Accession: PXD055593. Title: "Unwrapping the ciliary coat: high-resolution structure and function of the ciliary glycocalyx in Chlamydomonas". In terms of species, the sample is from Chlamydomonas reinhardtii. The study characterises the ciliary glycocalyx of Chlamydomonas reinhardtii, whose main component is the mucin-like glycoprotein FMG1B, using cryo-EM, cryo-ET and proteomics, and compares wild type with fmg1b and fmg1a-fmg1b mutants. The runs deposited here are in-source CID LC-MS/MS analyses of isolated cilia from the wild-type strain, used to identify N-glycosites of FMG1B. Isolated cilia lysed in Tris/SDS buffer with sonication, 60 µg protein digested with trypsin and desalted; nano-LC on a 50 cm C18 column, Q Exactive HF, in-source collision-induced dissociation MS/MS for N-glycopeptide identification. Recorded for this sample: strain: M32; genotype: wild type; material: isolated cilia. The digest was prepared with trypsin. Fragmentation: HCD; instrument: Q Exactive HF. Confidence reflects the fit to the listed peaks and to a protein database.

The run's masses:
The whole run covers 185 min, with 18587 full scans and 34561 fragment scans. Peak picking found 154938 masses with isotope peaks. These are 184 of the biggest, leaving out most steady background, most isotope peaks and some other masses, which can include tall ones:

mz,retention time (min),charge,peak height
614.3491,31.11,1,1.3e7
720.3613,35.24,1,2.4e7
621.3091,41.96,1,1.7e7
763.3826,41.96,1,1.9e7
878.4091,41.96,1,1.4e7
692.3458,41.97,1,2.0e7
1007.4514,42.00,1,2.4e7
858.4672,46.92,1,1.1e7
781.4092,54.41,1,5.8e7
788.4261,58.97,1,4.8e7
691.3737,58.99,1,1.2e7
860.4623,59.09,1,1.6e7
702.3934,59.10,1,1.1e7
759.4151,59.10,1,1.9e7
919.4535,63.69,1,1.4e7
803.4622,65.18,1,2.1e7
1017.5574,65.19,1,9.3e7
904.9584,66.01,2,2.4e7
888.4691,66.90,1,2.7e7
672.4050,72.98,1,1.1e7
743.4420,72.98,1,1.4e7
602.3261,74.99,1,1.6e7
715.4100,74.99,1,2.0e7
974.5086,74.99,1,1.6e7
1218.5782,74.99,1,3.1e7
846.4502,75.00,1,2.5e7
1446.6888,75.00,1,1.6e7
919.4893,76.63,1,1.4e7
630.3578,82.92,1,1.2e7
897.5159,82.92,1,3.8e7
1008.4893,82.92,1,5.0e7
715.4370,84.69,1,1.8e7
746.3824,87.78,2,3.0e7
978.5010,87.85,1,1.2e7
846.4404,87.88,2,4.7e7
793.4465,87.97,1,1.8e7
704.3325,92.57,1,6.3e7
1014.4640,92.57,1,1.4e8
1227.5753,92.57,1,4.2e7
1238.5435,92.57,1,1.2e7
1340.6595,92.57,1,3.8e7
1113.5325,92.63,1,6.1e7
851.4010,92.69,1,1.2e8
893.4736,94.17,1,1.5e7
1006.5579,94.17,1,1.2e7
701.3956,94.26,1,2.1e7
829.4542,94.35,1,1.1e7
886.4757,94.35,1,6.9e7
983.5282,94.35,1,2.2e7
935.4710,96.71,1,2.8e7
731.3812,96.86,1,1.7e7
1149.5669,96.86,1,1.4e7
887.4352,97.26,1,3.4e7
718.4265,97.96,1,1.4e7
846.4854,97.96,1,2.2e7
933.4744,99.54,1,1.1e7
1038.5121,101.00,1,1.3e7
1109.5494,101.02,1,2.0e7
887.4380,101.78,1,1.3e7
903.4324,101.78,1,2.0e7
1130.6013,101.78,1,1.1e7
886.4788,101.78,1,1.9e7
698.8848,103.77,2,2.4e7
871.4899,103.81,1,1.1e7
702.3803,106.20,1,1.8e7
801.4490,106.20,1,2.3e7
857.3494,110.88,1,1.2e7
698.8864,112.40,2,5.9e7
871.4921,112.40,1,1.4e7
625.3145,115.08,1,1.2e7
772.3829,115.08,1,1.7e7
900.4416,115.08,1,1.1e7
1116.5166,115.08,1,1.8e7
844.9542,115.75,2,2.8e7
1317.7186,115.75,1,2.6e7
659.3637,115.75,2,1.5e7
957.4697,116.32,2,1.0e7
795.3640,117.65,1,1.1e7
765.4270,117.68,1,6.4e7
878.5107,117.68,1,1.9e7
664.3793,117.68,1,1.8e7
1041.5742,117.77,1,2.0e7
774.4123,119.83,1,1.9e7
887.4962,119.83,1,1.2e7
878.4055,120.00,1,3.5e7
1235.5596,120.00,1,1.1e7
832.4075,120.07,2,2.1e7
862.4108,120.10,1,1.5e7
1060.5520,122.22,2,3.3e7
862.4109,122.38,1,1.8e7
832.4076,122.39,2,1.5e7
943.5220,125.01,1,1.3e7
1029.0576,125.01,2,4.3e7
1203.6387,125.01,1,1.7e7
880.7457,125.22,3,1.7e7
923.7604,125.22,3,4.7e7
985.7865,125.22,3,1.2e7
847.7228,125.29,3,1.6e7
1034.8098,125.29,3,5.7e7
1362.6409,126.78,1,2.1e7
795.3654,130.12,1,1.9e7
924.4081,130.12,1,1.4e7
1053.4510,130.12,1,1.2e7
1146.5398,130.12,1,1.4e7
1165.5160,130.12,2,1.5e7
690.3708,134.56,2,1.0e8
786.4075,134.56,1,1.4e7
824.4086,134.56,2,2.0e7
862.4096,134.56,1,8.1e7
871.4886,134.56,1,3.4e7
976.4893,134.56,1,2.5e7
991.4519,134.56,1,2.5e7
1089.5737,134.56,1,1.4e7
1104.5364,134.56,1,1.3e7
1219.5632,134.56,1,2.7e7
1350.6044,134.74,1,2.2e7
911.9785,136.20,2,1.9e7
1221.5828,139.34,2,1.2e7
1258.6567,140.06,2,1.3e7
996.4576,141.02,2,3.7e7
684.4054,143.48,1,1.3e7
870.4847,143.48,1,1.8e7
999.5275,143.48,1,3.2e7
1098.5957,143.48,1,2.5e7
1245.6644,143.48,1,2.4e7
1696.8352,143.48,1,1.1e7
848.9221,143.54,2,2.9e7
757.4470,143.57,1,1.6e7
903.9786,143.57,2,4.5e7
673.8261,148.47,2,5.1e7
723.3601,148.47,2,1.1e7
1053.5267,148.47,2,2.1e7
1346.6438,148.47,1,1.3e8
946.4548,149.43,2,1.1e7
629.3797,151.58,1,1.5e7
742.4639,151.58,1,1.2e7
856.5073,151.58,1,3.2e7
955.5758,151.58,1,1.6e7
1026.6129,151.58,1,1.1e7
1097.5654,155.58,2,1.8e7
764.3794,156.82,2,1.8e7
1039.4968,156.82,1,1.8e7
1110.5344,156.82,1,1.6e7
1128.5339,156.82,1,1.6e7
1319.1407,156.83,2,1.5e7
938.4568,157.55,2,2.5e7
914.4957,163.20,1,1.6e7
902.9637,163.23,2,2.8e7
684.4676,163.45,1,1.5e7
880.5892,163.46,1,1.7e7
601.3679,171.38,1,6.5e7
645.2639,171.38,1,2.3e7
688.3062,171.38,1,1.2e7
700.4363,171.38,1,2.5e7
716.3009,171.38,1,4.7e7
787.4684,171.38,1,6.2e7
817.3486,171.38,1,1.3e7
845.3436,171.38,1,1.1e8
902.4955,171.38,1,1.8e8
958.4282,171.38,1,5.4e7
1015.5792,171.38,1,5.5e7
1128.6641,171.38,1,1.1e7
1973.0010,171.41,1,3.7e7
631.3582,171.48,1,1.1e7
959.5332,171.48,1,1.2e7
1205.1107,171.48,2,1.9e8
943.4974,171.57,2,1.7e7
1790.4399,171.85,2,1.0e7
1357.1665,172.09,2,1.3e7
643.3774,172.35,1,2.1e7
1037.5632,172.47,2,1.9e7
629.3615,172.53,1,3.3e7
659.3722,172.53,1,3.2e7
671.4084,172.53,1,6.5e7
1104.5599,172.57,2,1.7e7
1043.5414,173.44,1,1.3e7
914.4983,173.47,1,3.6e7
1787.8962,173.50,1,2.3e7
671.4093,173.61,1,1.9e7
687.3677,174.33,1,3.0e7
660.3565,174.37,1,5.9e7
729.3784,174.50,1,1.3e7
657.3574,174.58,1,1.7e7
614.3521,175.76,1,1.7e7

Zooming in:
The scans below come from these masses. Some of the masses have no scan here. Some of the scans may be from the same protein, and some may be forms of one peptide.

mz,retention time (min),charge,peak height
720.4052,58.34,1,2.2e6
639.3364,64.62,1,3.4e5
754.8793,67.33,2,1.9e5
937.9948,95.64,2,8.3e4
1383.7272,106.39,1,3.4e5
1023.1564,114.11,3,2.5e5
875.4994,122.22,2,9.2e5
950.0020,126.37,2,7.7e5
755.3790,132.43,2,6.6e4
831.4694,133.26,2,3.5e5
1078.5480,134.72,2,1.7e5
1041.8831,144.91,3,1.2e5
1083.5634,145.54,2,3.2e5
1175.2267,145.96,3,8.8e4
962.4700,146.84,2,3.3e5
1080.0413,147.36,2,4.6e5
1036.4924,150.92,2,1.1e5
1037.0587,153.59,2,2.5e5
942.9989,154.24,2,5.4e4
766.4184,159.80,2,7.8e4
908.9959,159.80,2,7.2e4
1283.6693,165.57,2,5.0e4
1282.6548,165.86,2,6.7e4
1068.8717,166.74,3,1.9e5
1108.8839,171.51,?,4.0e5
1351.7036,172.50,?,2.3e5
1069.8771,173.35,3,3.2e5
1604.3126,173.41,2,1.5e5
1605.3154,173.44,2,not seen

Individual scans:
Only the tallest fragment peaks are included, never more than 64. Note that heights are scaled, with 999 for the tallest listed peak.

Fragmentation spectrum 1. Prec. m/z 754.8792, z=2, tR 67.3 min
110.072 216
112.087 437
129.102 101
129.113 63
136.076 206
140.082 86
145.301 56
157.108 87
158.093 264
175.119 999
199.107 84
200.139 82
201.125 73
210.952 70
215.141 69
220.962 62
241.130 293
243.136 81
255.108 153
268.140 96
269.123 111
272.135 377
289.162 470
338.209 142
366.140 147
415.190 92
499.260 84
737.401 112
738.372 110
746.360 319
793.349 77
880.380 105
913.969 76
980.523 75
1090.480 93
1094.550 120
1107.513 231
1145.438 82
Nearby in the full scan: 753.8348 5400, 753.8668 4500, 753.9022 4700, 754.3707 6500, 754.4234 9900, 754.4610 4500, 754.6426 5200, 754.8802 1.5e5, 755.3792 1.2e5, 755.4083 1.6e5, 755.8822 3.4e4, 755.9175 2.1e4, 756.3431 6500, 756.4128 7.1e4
Possible sequences:
1. REENTYSLNINR [very strong]
Protein: Intraflagellar transport protein 144 (IFT144, A9XPA7)
Fragment assignments: 112.087 Imm-R-NH3, 129.113 a1+, 136.076 Imm-Y, 157.108 y1-H2O+, 158.093 y1-NH3+, 175.119 y1+, 201.125 internal-SL, 268.140 b2-H2O+, 269.123 b2-NH3+, 272.135 y2-NH3+, 289.162 y2+, 415.190 b3+, 499.260 y4-NH3+, 746.360 prec-NH3++, 793.349 b6+, 880.380 b7+, 980.523 y8+, 1090.480 b9-NH3+, 1094.550 y9+, 1107.513 b9+

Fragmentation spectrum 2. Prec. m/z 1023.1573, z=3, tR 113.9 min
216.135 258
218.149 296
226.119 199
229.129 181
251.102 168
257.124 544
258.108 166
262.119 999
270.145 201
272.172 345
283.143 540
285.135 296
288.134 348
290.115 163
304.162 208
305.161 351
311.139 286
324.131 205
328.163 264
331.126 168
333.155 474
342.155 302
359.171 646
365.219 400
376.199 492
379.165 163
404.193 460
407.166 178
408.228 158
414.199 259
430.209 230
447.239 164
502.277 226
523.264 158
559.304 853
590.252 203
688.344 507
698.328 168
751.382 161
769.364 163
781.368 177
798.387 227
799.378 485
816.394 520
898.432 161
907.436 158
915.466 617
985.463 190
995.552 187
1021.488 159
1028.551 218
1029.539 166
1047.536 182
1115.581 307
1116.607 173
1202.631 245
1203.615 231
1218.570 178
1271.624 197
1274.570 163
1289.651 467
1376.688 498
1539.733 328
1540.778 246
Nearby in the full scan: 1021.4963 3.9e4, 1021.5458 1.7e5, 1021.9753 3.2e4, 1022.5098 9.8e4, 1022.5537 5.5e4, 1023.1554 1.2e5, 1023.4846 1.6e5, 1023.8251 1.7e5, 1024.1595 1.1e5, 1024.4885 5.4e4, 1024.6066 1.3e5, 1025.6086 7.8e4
Possible sequences:
1. FGGAAADSKPTAGSYFYSSSSLVQEGHFAK [very strong]
Protein: Radial spoke protein 10 (RSP10, Q27YU4)
Fragment assignments: 216.135 internal-SK, 218.149 y2+, 251.102 internal-SY, 257.124 internal-GGAA, 258.108 internal-QE, 262.119 b3+, 270.145 internal-PTA, 283.143 internal-YF-CO, 285.135 internal-HF, 305.161 a4+, 311.139 internal-YF, 324.131 internal-EGH, 333.155 b4+, 342.155 internal-GHF, 365.219 y3+, 376.199 a5+, 404.193 b5+, 414.199 internal-VQEG, 502.277 y4+, 559.304 y5+, 590.252 b7+, 688.344 y6+, 798.387 y7-H2O+, 799.378 y7-NH3+, 816.394 y7+, 898.432 y8-NH3+, 915.466 y8+, 985.463 b11-H2O+, 1028.551 y9+, 1115.581 y10+, 1202.631 y11+, 1218.570 b14+, 1271.624 y12-H2O+, 1274.570 b26-H2O++, 1289.651 y12+, 1376.688 y13+, 1539.733 y14+

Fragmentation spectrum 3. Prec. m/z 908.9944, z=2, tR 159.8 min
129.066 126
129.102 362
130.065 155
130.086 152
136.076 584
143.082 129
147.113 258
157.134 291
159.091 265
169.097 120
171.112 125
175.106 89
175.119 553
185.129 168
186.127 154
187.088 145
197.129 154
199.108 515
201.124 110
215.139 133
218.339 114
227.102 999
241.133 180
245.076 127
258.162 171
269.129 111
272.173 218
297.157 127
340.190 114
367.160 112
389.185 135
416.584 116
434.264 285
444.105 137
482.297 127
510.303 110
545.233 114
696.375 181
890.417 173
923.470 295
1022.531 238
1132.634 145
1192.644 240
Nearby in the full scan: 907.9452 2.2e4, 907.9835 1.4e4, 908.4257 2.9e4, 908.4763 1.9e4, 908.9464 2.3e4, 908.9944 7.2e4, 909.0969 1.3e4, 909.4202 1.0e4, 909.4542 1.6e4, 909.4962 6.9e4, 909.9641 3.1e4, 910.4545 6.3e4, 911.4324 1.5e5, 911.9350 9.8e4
Possible sequences:
1. WVPEIGLVSSSLDSSIK [strong]
Protein: EF-hand domain-containing protein (CHLRE_13g562800v5, A0A2K3CZ36)
Fragment assignments: 129.102 y1-H2O+, 130.086 y1-NH3+, 147.113 y1+, 159.091 Imm-W, 258.162 a2+, 340.190 internal-PEI, 434.264 y4+, 923.470 y9+, 1022.531 y10+, 1192.644 y12+

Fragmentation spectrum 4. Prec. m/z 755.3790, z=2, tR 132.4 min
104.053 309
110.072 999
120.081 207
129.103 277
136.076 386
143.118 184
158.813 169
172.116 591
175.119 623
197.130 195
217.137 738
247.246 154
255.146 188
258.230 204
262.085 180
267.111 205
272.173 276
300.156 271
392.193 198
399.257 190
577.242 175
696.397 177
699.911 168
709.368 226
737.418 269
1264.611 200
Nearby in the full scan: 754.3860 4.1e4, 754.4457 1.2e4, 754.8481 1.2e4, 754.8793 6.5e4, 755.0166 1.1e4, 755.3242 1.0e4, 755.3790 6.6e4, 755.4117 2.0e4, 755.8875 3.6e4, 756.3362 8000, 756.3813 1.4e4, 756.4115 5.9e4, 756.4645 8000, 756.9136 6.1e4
Possible sequences: none found

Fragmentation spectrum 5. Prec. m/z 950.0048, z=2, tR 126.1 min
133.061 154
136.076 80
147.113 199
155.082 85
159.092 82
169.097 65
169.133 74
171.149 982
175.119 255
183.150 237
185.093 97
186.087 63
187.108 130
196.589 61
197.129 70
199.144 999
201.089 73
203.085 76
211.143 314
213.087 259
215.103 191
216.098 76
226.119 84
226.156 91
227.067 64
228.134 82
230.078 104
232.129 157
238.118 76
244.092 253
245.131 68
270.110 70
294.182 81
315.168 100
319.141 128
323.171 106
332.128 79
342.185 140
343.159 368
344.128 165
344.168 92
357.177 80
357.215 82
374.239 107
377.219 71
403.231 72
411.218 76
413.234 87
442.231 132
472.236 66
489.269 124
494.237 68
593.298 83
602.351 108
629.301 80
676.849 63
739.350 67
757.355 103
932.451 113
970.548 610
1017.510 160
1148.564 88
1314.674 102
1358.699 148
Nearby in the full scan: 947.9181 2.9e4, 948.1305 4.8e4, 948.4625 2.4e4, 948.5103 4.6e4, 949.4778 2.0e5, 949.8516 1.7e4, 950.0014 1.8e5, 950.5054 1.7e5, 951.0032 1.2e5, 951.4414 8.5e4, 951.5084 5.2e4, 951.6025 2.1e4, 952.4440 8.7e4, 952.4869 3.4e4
Possible sequences:
1. VVVDQPLMAESQIDNLK [very strong]
Protein: Dynein regulatory complex subunit 3 (DRC3, A8IVX2)
Fragment assignments: 147.113 y1+, 171.149 a2+, 199.144 b2+, 332.128 internal-MAE, 342.185 internal-PLM, 343.159 internal-VDQ, 357.177 internal-QID, 357.215 y3-NH3+, 374.239 y3+, 413.234 b4+, 442.231 internal-VVDQ, 472.236 y4-NH3+, 489.269 y4+, 602.351 y5+, 1017.510 y9+, 1148.564 y10+, 1358.699 y12+

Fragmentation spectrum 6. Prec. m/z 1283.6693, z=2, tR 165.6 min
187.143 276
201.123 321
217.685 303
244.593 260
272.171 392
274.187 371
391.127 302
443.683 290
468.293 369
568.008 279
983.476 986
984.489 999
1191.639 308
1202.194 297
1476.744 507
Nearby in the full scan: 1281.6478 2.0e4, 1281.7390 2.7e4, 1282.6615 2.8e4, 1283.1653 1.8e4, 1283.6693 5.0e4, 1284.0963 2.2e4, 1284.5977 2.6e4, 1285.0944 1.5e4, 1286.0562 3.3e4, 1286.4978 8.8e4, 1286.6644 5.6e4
Possible sequences:
1. TC(+57.02)EISLLATVPLPADPDDTSPPVR via the M+2 peak [weak]
Protein: Uncharacterized protein (CHLRE_01g029350v5, A0A2K3E6N2), if the peptide is right
Fragment assignments: 201.123 internal-IS, 274.187 y2+, 391.127 b3+, 468.293 y4+, 983.476 y9+, 1476.744 y14+

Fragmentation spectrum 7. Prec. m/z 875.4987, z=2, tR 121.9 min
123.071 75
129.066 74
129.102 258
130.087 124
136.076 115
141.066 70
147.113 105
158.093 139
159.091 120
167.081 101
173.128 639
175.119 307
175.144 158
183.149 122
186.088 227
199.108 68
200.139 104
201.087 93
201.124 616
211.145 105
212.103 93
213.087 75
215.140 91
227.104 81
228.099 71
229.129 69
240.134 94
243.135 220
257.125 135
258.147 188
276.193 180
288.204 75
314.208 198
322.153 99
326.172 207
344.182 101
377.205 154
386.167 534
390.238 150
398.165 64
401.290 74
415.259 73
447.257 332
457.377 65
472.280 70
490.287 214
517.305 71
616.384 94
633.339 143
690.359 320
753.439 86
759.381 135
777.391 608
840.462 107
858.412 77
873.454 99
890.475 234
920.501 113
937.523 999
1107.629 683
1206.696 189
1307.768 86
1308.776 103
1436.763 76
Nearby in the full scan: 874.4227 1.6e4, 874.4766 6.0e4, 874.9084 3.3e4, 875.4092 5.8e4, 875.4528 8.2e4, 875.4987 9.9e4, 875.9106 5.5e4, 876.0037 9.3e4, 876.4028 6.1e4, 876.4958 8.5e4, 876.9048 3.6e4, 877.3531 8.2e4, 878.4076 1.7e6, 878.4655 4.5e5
Possible sequences:
1. SLLETVGLPSHVQTIR [very strong]
Protein: Uncharacterized protein (CHLRE_12g498200v5, A8JGK2)
Fragment assignments: 158.093 y1-NH3+, 173.128 a2+, 175.119 y1+, 201.124 b2+, 240.134 internal-TVG-H2O, 258.147 internal-TVG, 288.204 y2+, 314.208 b3+, 322.153 internal-PSH, 326.172 internal-LET-H2O, 344.182 internal-LET, 517.305 y4+, 616.384 y5+, 753.439 y6+, 840.462 y7+, 920.501 y8-NH3+, 937.523 y8+, 1107.629 y10+, 1206.696 y11+

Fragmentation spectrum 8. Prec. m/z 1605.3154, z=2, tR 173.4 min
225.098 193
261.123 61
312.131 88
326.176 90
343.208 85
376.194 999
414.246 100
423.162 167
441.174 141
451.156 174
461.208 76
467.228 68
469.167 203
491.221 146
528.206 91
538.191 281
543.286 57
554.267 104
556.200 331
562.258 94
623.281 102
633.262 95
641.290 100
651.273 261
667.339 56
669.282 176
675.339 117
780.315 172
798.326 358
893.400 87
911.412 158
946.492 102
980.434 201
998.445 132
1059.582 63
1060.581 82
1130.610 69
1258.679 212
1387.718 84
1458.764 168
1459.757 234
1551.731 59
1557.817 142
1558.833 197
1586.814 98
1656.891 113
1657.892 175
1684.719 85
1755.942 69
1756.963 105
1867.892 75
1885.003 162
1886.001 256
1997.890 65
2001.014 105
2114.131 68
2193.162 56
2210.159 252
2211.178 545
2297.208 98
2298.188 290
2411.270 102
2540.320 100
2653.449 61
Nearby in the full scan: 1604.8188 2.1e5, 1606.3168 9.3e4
Possible sequences:
1. EDSHSLELSPLDEVVVAEGAALSALLADSGGR via the M+2 peak [very strong]
Protein: Cilia- and flagella-associated protein 44 (CFAP44, A8J1V4)
Fragment assignments: 225.098 internal-SH, 312.131 internal-SHS, 376.194 y4+, 441.174 a4+, 451.156 b4-H2O+, 467.228 internal-HSLE, 469.167 b4+, 491.221 y5+, 528.206 a5+, 538.191 b5-H2O+, 556.200 b5+, 562.258 y6+, 641.290 a6+, 651.273 b6-H2O+, 669.282 b6+, 675.339 y7+, 780.315 b7-H2O+, 798.326 b7+, 893.400 b8-H2O+, 911.412 b8+, 946.492 y10+, 980.434 b9-H2O+, 998.445 b9+, 1059.582 y11+, 1060.581 y11+ 13C, 1130.610 y12+, 1258.679 y14+, 1387.718 y15+, 1458.764 y16+, 1459.757 y16+ 13C, 1551.731 b14+, 1557.817 y17+, 1558.833 y17+ 13C, 1656.891 y18+, 1657.892 y18+ 13C, 1755.942 y19+, 1885.003 y20+, 1886.001 y20+ 13C, 2193.162 y23-NH3+, 2210.159 y23+, 2211.178 y23+ 13C, 2297.208 y24+

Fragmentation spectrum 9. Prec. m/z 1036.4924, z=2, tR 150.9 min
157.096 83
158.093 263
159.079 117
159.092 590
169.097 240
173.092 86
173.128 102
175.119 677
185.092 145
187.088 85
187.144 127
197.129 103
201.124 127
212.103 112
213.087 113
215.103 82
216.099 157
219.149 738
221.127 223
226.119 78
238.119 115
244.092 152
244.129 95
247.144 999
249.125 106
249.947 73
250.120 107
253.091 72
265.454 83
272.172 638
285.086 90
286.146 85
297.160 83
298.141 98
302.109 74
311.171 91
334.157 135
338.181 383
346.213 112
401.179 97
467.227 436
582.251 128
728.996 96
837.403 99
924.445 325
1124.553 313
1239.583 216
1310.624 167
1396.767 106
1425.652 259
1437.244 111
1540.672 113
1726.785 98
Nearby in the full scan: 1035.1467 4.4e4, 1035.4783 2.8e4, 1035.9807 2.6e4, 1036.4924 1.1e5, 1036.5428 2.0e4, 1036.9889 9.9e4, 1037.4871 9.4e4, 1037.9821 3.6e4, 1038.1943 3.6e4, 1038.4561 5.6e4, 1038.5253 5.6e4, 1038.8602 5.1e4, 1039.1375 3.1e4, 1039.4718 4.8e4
Possible sequences:
1. VFVWDDADTVSGVVDEYR [very strong]
Protein: EF-hand domain-containing protein (CHLRE_13g562800v5, A0A2K3CZ36)
Fragment assignments: 157.096 internal-GV, 158.093 y1-NH3+, 159.092 Imm-W, 173.128 internal-TV-CO, 175.119 y1+, 201.124 internal-TV, 215.103 internal-VD, 219.149 a2+, 226.119 internal-VSG-H2O, 244.129 internal-VSG, 247.144 b2+, 338.181 y2+, 346.213 b3+, 401.179 internal-VWD, 467.227 y3+, 582.251 y4+, 837.403 y7+, 924.445 y8+, 1124.553 y10+, 1239.583 y11+, 1310.624 y12+, 1425.652 y13+, 1540.672 y14+

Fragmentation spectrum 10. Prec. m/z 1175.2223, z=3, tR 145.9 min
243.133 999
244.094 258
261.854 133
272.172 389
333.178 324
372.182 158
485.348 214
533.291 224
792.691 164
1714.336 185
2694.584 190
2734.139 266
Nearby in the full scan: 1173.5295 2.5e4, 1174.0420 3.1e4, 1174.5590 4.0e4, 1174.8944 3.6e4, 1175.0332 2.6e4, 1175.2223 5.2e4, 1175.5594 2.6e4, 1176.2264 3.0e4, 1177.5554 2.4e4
Possible sequences:
1. IELEN(+0.98)EPAFC(+57.02)GLGPSHAAVGMNNQAAFYSLGEK via the M+1 peak [very weak]
2. IELENEPAFC(+57.02)GLGPSHAAVGMNNQAAFYSLGEK via the M+2 peak [very weak]
3. IELENEPAFC(+57.02)GLGPSHAAVGMNN(+0.98)QAAFYSLGEK via the M+1 peak [very weak]
4. IELENEPAFC(+57.02)GLGPSHAAVGMN(+0.98)NQAAFYSLGEK via the M+1 peak [very weak]
Protein: Intraflagellar transport protein 144 (IFT144, A9XPA7), if the peptide is right
Fragment assignments for the first candidate: 243.133 b2+, 333.178 y3+, 533.291 y5+

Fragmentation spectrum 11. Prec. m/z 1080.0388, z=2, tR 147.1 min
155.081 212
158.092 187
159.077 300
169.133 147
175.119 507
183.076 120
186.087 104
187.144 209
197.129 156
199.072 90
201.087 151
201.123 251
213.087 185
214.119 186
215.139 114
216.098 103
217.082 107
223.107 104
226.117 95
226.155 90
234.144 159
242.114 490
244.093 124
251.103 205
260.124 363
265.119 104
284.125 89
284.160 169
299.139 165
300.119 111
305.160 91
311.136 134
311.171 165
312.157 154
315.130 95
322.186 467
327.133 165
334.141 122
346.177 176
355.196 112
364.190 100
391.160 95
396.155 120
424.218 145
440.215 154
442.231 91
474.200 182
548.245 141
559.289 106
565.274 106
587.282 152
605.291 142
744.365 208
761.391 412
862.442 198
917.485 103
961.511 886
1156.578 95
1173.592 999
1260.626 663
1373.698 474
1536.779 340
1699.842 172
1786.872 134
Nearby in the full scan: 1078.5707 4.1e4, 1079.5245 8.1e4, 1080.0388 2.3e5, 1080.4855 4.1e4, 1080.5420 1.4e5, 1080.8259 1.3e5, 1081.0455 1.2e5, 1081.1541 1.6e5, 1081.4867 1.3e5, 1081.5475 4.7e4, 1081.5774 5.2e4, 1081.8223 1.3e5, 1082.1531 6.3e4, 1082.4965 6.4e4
Possible sequences:
1. TGTLSYYLSPDVTPVNEFR [very strong]
Protein: Intraflagellar transport protein 144 (IFT144, A9XPA7)
Fragment assignments: 158.092 y1-NH3+, 159.077 b2+, 169.133 internal-PV-CO, 175.119 y1+, 187.144 internal-TL-CO, 197.129 internal-PV, 201.123 internal-LS, 213.087 internal-PD, 214.119 internal-VN, 215.139 internal-TL, 216.098 internal-NE-CO, 223.107 internal-SY-CO, 242.114 b3-H2O+, 244.093 internal-NE, 251.103 internal-SY, 260.124 b3+, 299.139 internal-YY-CO, 300.119 internal-SPD, 305.160 y2-NH3+, 311.171 internal-PVN, 312.157 internal-PDV, 322.186 y2+, 327.133 internal-YY, 355.196 b4-H2O+, 391.160 internal-NEF, 440.215 internal-PVNE, 442.231 b5-H2O+, 548.245 y4-NH3+, 565.274 y4+, 587.282 internal-PVNEF, 605.291 b6-H2O+, 744.365 y6-NH3+, 761.391 y6+, 862.442 y7+, 961.511 y8+, 1156.578 y10-NH3+, 1173.592 y10+, 1260.626 y11+, 1373.698 y12+, 1536.779 y13+, 1699.842 y14+, 1786.872 y15+

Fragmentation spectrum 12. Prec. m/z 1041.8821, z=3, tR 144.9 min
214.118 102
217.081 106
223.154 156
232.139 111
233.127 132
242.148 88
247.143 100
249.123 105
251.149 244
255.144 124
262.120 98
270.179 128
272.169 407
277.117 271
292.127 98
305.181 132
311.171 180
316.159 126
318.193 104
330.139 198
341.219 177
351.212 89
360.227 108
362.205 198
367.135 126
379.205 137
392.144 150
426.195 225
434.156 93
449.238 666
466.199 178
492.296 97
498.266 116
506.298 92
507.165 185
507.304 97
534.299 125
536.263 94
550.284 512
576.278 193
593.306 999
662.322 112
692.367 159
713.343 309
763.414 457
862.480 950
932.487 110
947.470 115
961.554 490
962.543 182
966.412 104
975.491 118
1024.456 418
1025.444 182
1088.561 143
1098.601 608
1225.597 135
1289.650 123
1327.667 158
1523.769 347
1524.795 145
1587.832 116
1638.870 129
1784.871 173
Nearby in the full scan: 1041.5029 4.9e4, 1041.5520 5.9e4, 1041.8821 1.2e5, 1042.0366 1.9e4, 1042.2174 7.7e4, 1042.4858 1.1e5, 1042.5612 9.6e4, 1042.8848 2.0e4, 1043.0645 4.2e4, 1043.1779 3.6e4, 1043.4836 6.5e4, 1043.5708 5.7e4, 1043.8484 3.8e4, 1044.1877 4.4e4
Possible sequences:
1. LVFEDDKGALHLFNPVNDHVVAVPYTGR via the M+1 peak [strong]
Protein: Intraflagellar transport protein 144 (IFT144, A9XPA7)
Fragment assignments: 232.139 y2+, 242.148 internal-GAL, 270.179 internal-VVA, 311.171 internal-NPV, 316.159 y3-NH3+, 360.227 b3+, 367.135 internal-NDH, 379.205 internal-GALH, 392.144 internal-FED, 426.195 internal-PVND, 466.199 internal-VNDH, 536.263 b10-NH3++, 576.278 y5-NH3+, 593.306 y5+, 662.322 internal-PVNDHV, 692.367 y6+, 763.414 y7+, 862.480 y8+, 961.554 y9+, 975.491 b9+, 1088.561 b10+, 1098.601 y10+, 1225.597 b11+, 1327.667 y12+, 1523.769 y14+

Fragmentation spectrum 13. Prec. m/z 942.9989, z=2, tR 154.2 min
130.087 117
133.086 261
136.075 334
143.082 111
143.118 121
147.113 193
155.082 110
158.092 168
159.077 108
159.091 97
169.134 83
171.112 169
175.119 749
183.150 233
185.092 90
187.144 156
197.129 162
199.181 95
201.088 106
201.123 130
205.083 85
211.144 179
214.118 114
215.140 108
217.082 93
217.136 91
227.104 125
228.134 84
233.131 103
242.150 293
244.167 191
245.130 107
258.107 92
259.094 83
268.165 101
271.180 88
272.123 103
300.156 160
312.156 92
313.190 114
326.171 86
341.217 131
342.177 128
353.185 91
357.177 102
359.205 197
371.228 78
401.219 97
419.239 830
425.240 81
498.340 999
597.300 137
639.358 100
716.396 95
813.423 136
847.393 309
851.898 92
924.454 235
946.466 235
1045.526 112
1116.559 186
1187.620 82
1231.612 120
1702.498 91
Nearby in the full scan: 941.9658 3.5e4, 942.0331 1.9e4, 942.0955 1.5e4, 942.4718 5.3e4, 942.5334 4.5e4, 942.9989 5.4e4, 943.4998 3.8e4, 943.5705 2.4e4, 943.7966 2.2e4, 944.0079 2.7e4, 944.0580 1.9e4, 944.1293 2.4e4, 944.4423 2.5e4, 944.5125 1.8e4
Possible sequences:
1. AAVVAELDAVVPESDPFR [very strong]
Protein: Cilia- and flagella-associated protein 44 (CFAP44, A8J1V4)
Fragment assignments: 143.082 b2+, 158.092 y1-NH3+, 175.119 y1+, 242.150 b3+, 300.156 internal-VAE, 326.171 internal-VPE, 341.217 b4+, 419.239 y3+, 425.240 internal-VVPE, 813.423 y15-H2O++, 847.393 y7+, 946.466 y8+, 1045.526 y9+, 1116.559 y10+, 1231.612 y11+

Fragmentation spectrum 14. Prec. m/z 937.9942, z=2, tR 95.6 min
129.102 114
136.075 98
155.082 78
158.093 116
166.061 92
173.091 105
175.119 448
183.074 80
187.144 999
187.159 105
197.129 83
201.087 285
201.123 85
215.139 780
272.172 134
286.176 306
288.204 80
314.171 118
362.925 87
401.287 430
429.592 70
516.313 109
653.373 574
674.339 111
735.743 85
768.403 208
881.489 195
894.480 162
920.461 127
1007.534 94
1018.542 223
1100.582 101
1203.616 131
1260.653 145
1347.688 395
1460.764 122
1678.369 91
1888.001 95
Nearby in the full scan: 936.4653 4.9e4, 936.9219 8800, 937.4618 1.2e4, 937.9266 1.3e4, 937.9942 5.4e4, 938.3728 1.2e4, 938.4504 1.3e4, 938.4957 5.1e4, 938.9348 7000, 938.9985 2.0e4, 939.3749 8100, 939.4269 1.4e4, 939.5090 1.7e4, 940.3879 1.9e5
Possible sequences:
1. TLAELSGGQHLDHDLIR [very strong]
Protein: Intraflagellar transport protein 56 (DYF13, A8JA42)
Fragment assignments: 158.093 y1-NH3+, 173.091 internal-AE-CO, 175.119 y1+, 187.144 a2+, 197.129 b2-H2O+, 201.087 internal-AE, 201.123 internal-LS, 215.139 b2+, 286.176 b3+, 288.204 y2+, 314.171 internal-LAE, 401.287 y3+, 516.313 y4+, 653.373 y5+, 674.339 y12++, 768.403 y6+, 881.489 y7+, 1018.542 y8+, 1203.616 y10+, 1260.653 y11+, 1347.688 y12+, 1460.764 y13+

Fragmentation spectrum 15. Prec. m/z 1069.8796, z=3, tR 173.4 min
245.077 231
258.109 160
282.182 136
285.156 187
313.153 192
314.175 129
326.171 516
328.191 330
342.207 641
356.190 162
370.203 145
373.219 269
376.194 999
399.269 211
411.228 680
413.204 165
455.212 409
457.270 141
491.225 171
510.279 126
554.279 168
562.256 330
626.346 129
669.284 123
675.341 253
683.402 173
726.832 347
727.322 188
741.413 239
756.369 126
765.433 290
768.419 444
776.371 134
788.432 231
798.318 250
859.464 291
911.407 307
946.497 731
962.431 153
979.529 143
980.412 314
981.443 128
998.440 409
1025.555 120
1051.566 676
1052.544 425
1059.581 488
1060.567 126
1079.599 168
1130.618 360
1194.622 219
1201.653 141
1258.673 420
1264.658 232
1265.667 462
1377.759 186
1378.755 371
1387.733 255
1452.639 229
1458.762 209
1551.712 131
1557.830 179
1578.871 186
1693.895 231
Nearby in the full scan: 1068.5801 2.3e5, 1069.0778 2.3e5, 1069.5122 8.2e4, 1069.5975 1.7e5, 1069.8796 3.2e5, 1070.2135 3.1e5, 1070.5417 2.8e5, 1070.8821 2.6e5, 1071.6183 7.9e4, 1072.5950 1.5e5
Possible sequences:
1. EDSHSLELSPLDEVVVAEGAALSALLADSGGR [very strong]
Protein: Cilia- and flagella-associated protein 44 (CFAP44, A8J1V4)
Fragment assignments: 245.077 b2+, 258.109 internal-AEG, 326.171 internal-PLD, 376.194 y4+, 413.204 internal-SPLD, 455.212 internal-PLDE, 491.225 y5+, 554.279 internal-PLDEV, 562.256 y6+, 669.284 b6+, 675.341 y7+, 726.832 b13++, 776.371 b14++, 788.432 y8+, 798.318 b7+, 859.464 y9+, 911.407 b8+, 946.497 y10+, 998.440 b9+, 1059.581 y11+, 1130.618 y12+, 1201.653 y13+, 1258.673 y14+, 1387.733 y15+, 1452.639 b13+, 1458.762 y16+, 1551.712 b14+, 1557.830 y17+

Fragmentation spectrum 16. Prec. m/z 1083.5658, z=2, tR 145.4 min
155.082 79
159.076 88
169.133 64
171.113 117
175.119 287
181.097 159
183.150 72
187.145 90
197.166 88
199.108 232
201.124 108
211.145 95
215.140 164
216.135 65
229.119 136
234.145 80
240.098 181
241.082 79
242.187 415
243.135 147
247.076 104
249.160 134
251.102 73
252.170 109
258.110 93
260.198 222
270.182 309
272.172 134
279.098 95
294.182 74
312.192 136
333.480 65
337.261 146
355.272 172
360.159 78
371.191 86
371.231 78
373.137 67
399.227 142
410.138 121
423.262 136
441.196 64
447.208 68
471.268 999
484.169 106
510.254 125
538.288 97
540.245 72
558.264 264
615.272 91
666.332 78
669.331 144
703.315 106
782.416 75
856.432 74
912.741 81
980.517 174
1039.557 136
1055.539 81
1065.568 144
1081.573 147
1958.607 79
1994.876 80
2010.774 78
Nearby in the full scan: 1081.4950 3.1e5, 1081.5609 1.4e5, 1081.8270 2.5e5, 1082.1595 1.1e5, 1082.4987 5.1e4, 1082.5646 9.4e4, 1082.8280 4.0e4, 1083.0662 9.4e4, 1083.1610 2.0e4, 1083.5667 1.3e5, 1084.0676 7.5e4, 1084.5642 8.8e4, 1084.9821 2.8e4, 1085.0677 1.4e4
Possible sequences:
1. LKLEQEDIDTPTIMDYIK via the M+1 peak [very strong]
Protein: Cilia- and flagella-associated protein 263 (CHLRE_17g717150v5, A0A2K3CQ22)
Fragment assignments: 242.187 b2+, 260.198 y2+, 294.182 internal-PTI-H2O, 312.192 internal-PTI, 337.261 b3-H2O+, 355.272 b3+, 360.159 internal-IMD, 371.191 internal-LEQ, 371.231 internal-KLE, 373.137 internal-QED, 410.138 internal-MDY, 423.262 y3+, 538.288 y4+, 558.264 internal-PTIMD, 669.331 y5+, 782.416 y6+, 980.517 y8+, 1081.573 y9+

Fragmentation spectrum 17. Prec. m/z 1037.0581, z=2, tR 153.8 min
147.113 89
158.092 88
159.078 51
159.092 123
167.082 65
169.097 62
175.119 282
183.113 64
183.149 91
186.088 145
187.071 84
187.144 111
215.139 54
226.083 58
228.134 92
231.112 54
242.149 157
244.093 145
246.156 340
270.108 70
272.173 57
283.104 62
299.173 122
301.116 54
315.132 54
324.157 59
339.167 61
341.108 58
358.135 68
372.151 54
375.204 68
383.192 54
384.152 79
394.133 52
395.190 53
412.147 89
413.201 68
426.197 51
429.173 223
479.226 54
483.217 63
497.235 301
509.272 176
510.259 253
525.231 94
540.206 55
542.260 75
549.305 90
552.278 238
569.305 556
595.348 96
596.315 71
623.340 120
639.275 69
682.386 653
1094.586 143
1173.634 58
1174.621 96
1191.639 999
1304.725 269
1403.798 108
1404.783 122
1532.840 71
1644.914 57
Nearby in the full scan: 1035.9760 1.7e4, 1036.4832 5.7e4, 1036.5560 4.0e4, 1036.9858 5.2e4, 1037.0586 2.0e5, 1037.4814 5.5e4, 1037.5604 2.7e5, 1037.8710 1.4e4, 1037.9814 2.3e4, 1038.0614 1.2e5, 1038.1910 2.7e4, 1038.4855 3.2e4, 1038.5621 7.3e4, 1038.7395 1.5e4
Possible sequences:
1. GGENALQVLPPLSDIPPEAR [very strong]
Protein: Intraflagellar transport protein 56 (DYF13, A8JA42)
Fragment assignments: 158.092 y1-NH3+, 159.078 internal-GE-CO, 175.119 y1+, 186.088 internal-NA, 187.071 internal-GE, 226.083 b3-H2O+, 228.134 internal-QV, 242.149 internal-LQ, 244.093 b3+, 246.156 y2+, 283.104 internal-GEN-H2O, 299.173 internal-NAL, 301.116 internal-GEN, 315.132 internal-ENA, 324.157 internal-PPE, 341.108 b4-NH3+, 358.135 b4+, 372.151 internal-GENA, 375.204 y3+, 412.147 b5-NH3+, 413.201 internal-PLSD, 429.173 b5+, 510.259 internal-PPLSD, 525.231 b6-NH3+, 542.260 b6+, 552.278 y5-NH3+, 569.305 y5+, 623.340 internal-PPLSDI, 682.386 y6+, 1094.586 y10+, 1173.634 y11-H2O+, 1174.621 y11-NH3+, 1191.639 y11+, 1304.725 y12+, 1403.798 y13+

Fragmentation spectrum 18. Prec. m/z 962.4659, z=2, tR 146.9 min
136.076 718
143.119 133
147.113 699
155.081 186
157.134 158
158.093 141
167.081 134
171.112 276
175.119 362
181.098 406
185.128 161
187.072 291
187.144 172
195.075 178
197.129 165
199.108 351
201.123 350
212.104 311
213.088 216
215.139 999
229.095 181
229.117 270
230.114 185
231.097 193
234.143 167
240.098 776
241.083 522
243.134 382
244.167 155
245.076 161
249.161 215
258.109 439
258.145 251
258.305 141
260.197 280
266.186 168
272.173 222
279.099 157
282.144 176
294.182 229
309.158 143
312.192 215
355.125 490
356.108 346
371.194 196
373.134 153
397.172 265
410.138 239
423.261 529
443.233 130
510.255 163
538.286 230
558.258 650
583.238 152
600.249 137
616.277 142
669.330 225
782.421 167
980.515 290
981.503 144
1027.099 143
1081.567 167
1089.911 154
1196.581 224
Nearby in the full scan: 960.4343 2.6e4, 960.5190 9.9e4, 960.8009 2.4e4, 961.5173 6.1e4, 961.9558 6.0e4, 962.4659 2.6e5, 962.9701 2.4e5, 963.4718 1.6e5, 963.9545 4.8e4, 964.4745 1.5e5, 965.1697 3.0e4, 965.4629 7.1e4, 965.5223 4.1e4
Possible sequences:
1. LEQEDIDTPTIMDYIK [very strong]
Protein: Cilia- and flagella-associated protein 263 (CHLRE_17g717150v5, A0A2K3CQ22)
Fragment assignments: 136.076 Imm-Y, 147.113 y1+, 215.139 a2+, 243.134 b2+, 260.197 y2+, 294.182 internal-PTI-H2O, 312.192 internal-PTI, 355.125 internal-QED-H2O, 371.194 b3+, 373.134 internal-QED, 410.138 internal-MDY, 423.261 y3+, 443.233 internal-PTIM, 538.286 y4+, 558.258 internal-PTIMD, 669.330 y5+, 782.421 y6+, 980.515 y8+, 1081.567 y9+, 1196.581 y10+

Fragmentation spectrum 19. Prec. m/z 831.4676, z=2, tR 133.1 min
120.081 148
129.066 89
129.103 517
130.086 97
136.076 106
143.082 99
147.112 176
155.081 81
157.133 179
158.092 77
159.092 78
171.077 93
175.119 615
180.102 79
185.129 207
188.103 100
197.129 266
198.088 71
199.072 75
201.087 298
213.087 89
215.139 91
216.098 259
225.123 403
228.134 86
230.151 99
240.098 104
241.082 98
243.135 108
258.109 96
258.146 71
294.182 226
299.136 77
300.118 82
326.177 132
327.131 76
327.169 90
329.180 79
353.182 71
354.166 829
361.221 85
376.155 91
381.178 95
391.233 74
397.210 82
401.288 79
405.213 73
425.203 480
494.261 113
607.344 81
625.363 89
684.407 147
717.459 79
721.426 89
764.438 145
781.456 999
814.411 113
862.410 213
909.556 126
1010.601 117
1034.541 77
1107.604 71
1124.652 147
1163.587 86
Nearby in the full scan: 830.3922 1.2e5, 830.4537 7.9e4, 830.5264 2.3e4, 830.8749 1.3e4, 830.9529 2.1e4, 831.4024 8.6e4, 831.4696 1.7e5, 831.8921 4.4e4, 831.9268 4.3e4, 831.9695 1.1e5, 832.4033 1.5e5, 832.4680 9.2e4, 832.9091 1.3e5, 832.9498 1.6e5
Possible sequences:
1. (-17.03)-QLEALNTKPPGELLR [very strong]
Protein: Intraflagellar transport protein 144 (IFT144, A9XPA7)
Fragment assignments: 155.081 internal-PG, 157.133 internal-AL-CO, 158.092 y1-NH3+, 175.119 y1+, 185.129 internal-AL, 188.103 internal-NT-CO, 197.129 a2+, 198.088 internal-NT-H2O, 201.087 internal-EA, 215.139 internal-LE-CO, 216.098 internal-NT, 225.123 b2+, 228.134 internal-LN, 230.151 internal-TK, 243.135 internal-LE, 326.177 a3+, 329.180 internal-LNT, 354.166 b3+, 381.178 internal-PPGE, 391.233 y7++, 397.210 a4+, 401.288 y3+, 425.203 b4+, 494.261 internal-PPGEL, 607.344 internal-PPGELL, 684.407 y6+, 764.438 y7-NH3+, 781.456 y7+, 909.556 y8+, 1010.601 y9+, 1107.604 y10-NH3+, 1124.652 y10+

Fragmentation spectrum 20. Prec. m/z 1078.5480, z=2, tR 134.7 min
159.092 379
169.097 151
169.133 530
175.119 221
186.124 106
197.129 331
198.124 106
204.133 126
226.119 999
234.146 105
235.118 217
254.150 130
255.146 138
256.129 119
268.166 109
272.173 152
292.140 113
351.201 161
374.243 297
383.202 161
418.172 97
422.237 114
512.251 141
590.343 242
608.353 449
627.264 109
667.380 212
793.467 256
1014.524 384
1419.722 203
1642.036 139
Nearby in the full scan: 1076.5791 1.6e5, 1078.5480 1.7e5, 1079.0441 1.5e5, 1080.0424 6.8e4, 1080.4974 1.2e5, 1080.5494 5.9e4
Possible sequences:
1. PQPVWEGPLDEDGKPHGLGK [strong]
Protein: Radial spoke protein 10 (RSP10, Q27YU4)
Fragment assignments: 159.092 Imm-W, 169.133 internal-PV-CO, 186.124 y2-H2O+, 197.129 internal-PV, 198.124 a2+, 204.133 y2+, 226.119 b2+, 235.118 internal-PH, 268.166 internal-GPL, 292.140 internal-PHG, 374.243 y4+, 422.237 b4+, 512.251 internal-PVWE, 608.353 y6+, 627.264 internal-PLDEDG, 793.467 y8+, 1419.722 y14+

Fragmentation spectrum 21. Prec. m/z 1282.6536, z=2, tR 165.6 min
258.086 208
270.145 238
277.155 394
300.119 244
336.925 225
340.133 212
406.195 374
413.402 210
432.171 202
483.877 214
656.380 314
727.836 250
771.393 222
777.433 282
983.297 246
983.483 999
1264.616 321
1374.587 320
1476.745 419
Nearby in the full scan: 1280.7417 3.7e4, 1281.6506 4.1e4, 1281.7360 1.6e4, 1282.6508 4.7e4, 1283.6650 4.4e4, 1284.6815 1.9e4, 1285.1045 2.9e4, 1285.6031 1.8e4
Possible sequences:
1. TC(+57.02)EISLLATVPLPADPDDTSPPVR [weak]
Protein: Uncharacterized protein (CHLRE_01g029350v5, A0A2K3E6N2), if the peptide is right
Fragment assignments: 656.380 y6+, 771.393 y7+, 983.483 y9+, 1476.745 y14+

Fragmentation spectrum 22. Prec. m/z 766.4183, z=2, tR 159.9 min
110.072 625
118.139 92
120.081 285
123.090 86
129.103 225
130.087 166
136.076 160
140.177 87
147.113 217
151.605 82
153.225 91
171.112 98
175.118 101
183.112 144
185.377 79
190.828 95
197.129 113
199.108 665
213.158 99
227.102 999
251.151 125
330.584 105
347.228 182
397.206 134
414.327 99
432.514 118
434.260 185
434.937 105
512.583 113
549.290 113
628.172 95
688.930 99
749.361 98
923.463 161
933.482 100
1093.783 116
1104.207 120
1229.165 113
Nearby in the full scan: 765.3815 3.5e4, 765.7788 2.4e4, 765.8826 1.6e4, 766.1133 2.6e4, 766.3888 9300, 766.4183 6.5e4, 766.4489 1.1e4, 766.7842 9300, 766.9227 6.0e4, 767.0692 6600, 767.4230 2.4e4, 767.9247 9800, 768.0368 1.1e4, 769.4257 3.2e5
Relative to scan 3, this peptide measures about 285.15 Da lighter. The two peak together, so the shorter may have broken off the longer in the ion source. Recurring here: scan 3's y1+, y4+ and y9+.
Possible sequences:
1. PEIGLVSSSLDSSIK [very strong]
Protein: EF-hand domain-containing protein (CHLRE_13g562800v5, A0A2K3CZ36)
Fragment assignments: 129.103 y1-H2O+, 130.087 y1-NH3+, 147.113 y1+, 171.112 internal-IG, 199.108 a2+, 213.158 internal-LV, 227.102 b2+, 347.228 y3+, 397.206 b4+, 434.260 y4+, 549.290 y5+, 923.463 y9+

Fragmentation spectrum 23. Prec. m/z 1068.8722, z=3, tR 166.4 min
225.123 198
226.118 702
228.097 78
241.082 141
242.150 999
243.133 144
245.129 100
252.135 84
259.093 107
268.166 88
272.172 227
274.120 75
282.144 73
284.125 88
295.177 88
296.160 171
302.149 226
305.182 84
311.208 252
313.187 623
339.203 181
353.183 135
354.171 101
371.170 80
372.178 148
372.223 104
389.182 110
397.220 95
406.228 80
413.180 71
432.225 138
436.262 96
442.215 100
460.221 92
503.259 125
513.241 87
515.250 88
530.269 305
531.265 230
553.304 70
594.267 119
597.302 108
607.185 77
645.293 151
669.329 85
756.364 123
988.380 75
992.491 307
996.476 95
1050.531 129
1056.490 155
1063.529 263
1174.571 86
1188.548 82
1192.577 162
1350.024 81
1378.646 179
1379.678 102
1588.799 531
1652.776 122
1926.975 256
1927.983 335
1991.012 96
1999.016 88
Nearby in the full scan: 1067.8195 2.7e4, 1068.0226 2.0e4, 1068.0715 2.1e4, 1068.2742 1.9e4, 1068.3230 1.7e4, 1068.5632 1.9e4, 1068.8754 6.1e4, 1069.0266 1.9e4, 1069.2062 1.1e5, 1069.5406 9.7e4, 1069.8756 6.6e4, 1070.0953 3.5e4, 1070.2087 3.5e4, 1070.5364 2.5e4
Possible sequences:
1. LQALEEPFGSAAPGALPLWEAPLHDM(+15.99)QSGR [weak]
Protein: Cilia- and flagella-associated protein 44 (CFAP44, A8J1V4), if the peptide is right
Fragment assignments: 225.123 b2-NH3+, 226.118 internal-APG, 242.150 b2+, 295.177 b3-H2O+, 296.160 b3-NH3+, 302.149 y3-NH3+, 313.187 b3+, 339.203 internal-PGAL, 372.178 internal-LEE, 389.182 internal-PFGS, 460.221 internal-PFGSA, 530.269 y5-CH4SO+, 594.267 y5+, 597.302 internal-PLWEA, 645.293 y6-CH4SO+, 992.491 y9-CH4SO+, 1056.490 y9+, 1063.529 y10-CH4SO+, 1192.577 y11-CH4SO+, 1378.646 y12-CH4SO+, 1379.678 b26++, 1652.776 y14+, 1926.975 y18-CH4SO+, 1927.983 y18-CH4SO+ 13C

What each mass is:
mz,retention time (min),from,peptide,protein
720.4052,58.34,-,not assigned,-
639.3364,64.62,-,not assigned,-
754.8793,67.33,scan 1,REENTYSLNINR,IFT144
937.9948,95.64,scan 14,TLAELSGGQHLDHDLIR,DYF13
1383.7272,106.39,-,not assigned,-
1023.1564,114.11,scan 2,FGGAAADSKPTAGSYFYSSSSLVQEGHFAK,RSP10
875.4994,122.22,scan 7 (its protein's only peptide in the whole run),SLLETVGLPSHVQTIR,Uncharacterized protein (A8JGK2) (rests on one peptide)
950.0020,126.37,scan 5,VVVDQPLMAESQIDNLK,DRC3
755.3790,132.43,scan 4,not assigned,-
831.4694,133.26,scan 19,(-17.03)-QLEALNTKPPGELLR,IFT144
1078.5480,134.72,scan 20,PQPVWEGPLDEDGKPHGLGK,RSP10
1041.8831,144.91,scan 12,LVFEDDKGALHLFNPVNDHVVAVPYTGR via the M+1 peak,IFT144
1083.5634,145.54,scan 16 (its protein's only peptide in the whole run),LKLEQEDIDTPTIMDYIK via the M+1 peak,Cilia- and flagella-associated protein 263 (A0A2K3CQ22) (rests on one peptide)
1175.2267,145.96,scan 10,IELEN(+0.98)EPAFC(+57.02)GLGPSHAAVGMNNQAAFYSLGEK via the M+1 peak (only a guess),"IFT144, if the peptide is right"
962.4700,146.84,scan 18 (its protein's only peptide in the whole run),LEQEDIDTPTIMDYIK,Cilia- and flagella-associated protein 263 (A0A2K3CQ22) (rests on one peptide)
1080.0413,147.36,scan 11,TGTLSYYLSPDVTPVNEFR,IFT144
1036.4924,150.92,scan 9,VFVWDDADTVSGVVDEYR,EF-hand domain-containing protein (A0A2K3CZ36)
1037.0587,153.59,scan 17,GGENALQVLPPLSDIPPEAR,DYF13
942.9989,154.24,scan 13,AAVVAELDAVVPESDPFR,CFAP44
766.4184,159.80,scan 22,PEIGLVSSSLDSSIK,EF-hand domain-containing protein (A0A2K3CZ36)
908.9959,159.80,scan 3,WVPEIGLVSSSLDSSIK,EF-hand domain-containing protein (A0A2K3CZ36)
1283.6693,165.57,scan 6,TC(+57.02)EISLLATVPLPADPDDTSPPVR via the M+2 peak (uncertain),"Uncharacterized protein (A0A2K3E6N2), if the peptide is right"
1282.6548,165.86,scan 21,TC(+57.02)EISLLATVPLPADPDDTSPPVR (uncertain),"Uncharacterized protein (A0A2K3E6N2), if the peptide is right"
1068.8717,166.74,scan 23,LQALEEPFGSAAPGALPLWEAPLHDM(+15.99)QSGR (uncertain),"CFAP44, if the peptide is right"
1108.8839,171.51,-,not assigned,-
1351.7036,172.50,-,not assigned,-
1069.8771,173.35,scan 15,EDSHSLELSPLDEVVVAEGAALSALLADSGGR,CFAP44
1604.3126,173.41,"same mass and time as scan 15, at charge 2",EDSHSLELSPLDEVVVAEGAALSALLADSGGR,CFAP44
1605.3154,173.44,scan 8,EDSHSLELSPLDEVVVAEGAALSALLADSGGR via the M+2 peak,CFAP44

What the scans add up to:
- Scans 1, 11, 12 and 19: 4 peptides of Intraflagellar transport protein 144 (IFT144, A9XPA7). These scans cover residues 209-220, 506-524, 542-569 and 1148-1162 of its 1367 residues. Scan 10 may belong here too.
- Scans 2 and 20: 2 peptides of Radial spoke protein 10 (RSP10, Q27YU4). These scans cover residues 8-27 and 168-197 of its 216 residues.
- Scans 3, 9 and 22: 3 peptides of EF-hand domain-containing protein (CHLRE_13g562800v5, A0A2K3CZ36). These scans cover residues 267-283 and 544-561 of its 999 residues.
- Scans 8, 13 and 15: 2 peptides of Cilia- and flagella-associated protein 44 (CFAP44, A8J1V4). These scans cover residues 296-327 and 1394-1411 of its 1764 residues. Scan 23 may belong here too.
- Scans 14 and 17: 2 peptides of Intraflagellar transport protein 56 (DYF13, A8JA42). These scans cover residues 245-261 and 269-288 of its 555 residues.
- Scans 16 and 18: 2 peptides of Cilia- and flagella-associated protein 263 (CHLRE_17g717150v5, A0A2K3CQ22). These scans cover residues 315-332 of its 409 residues.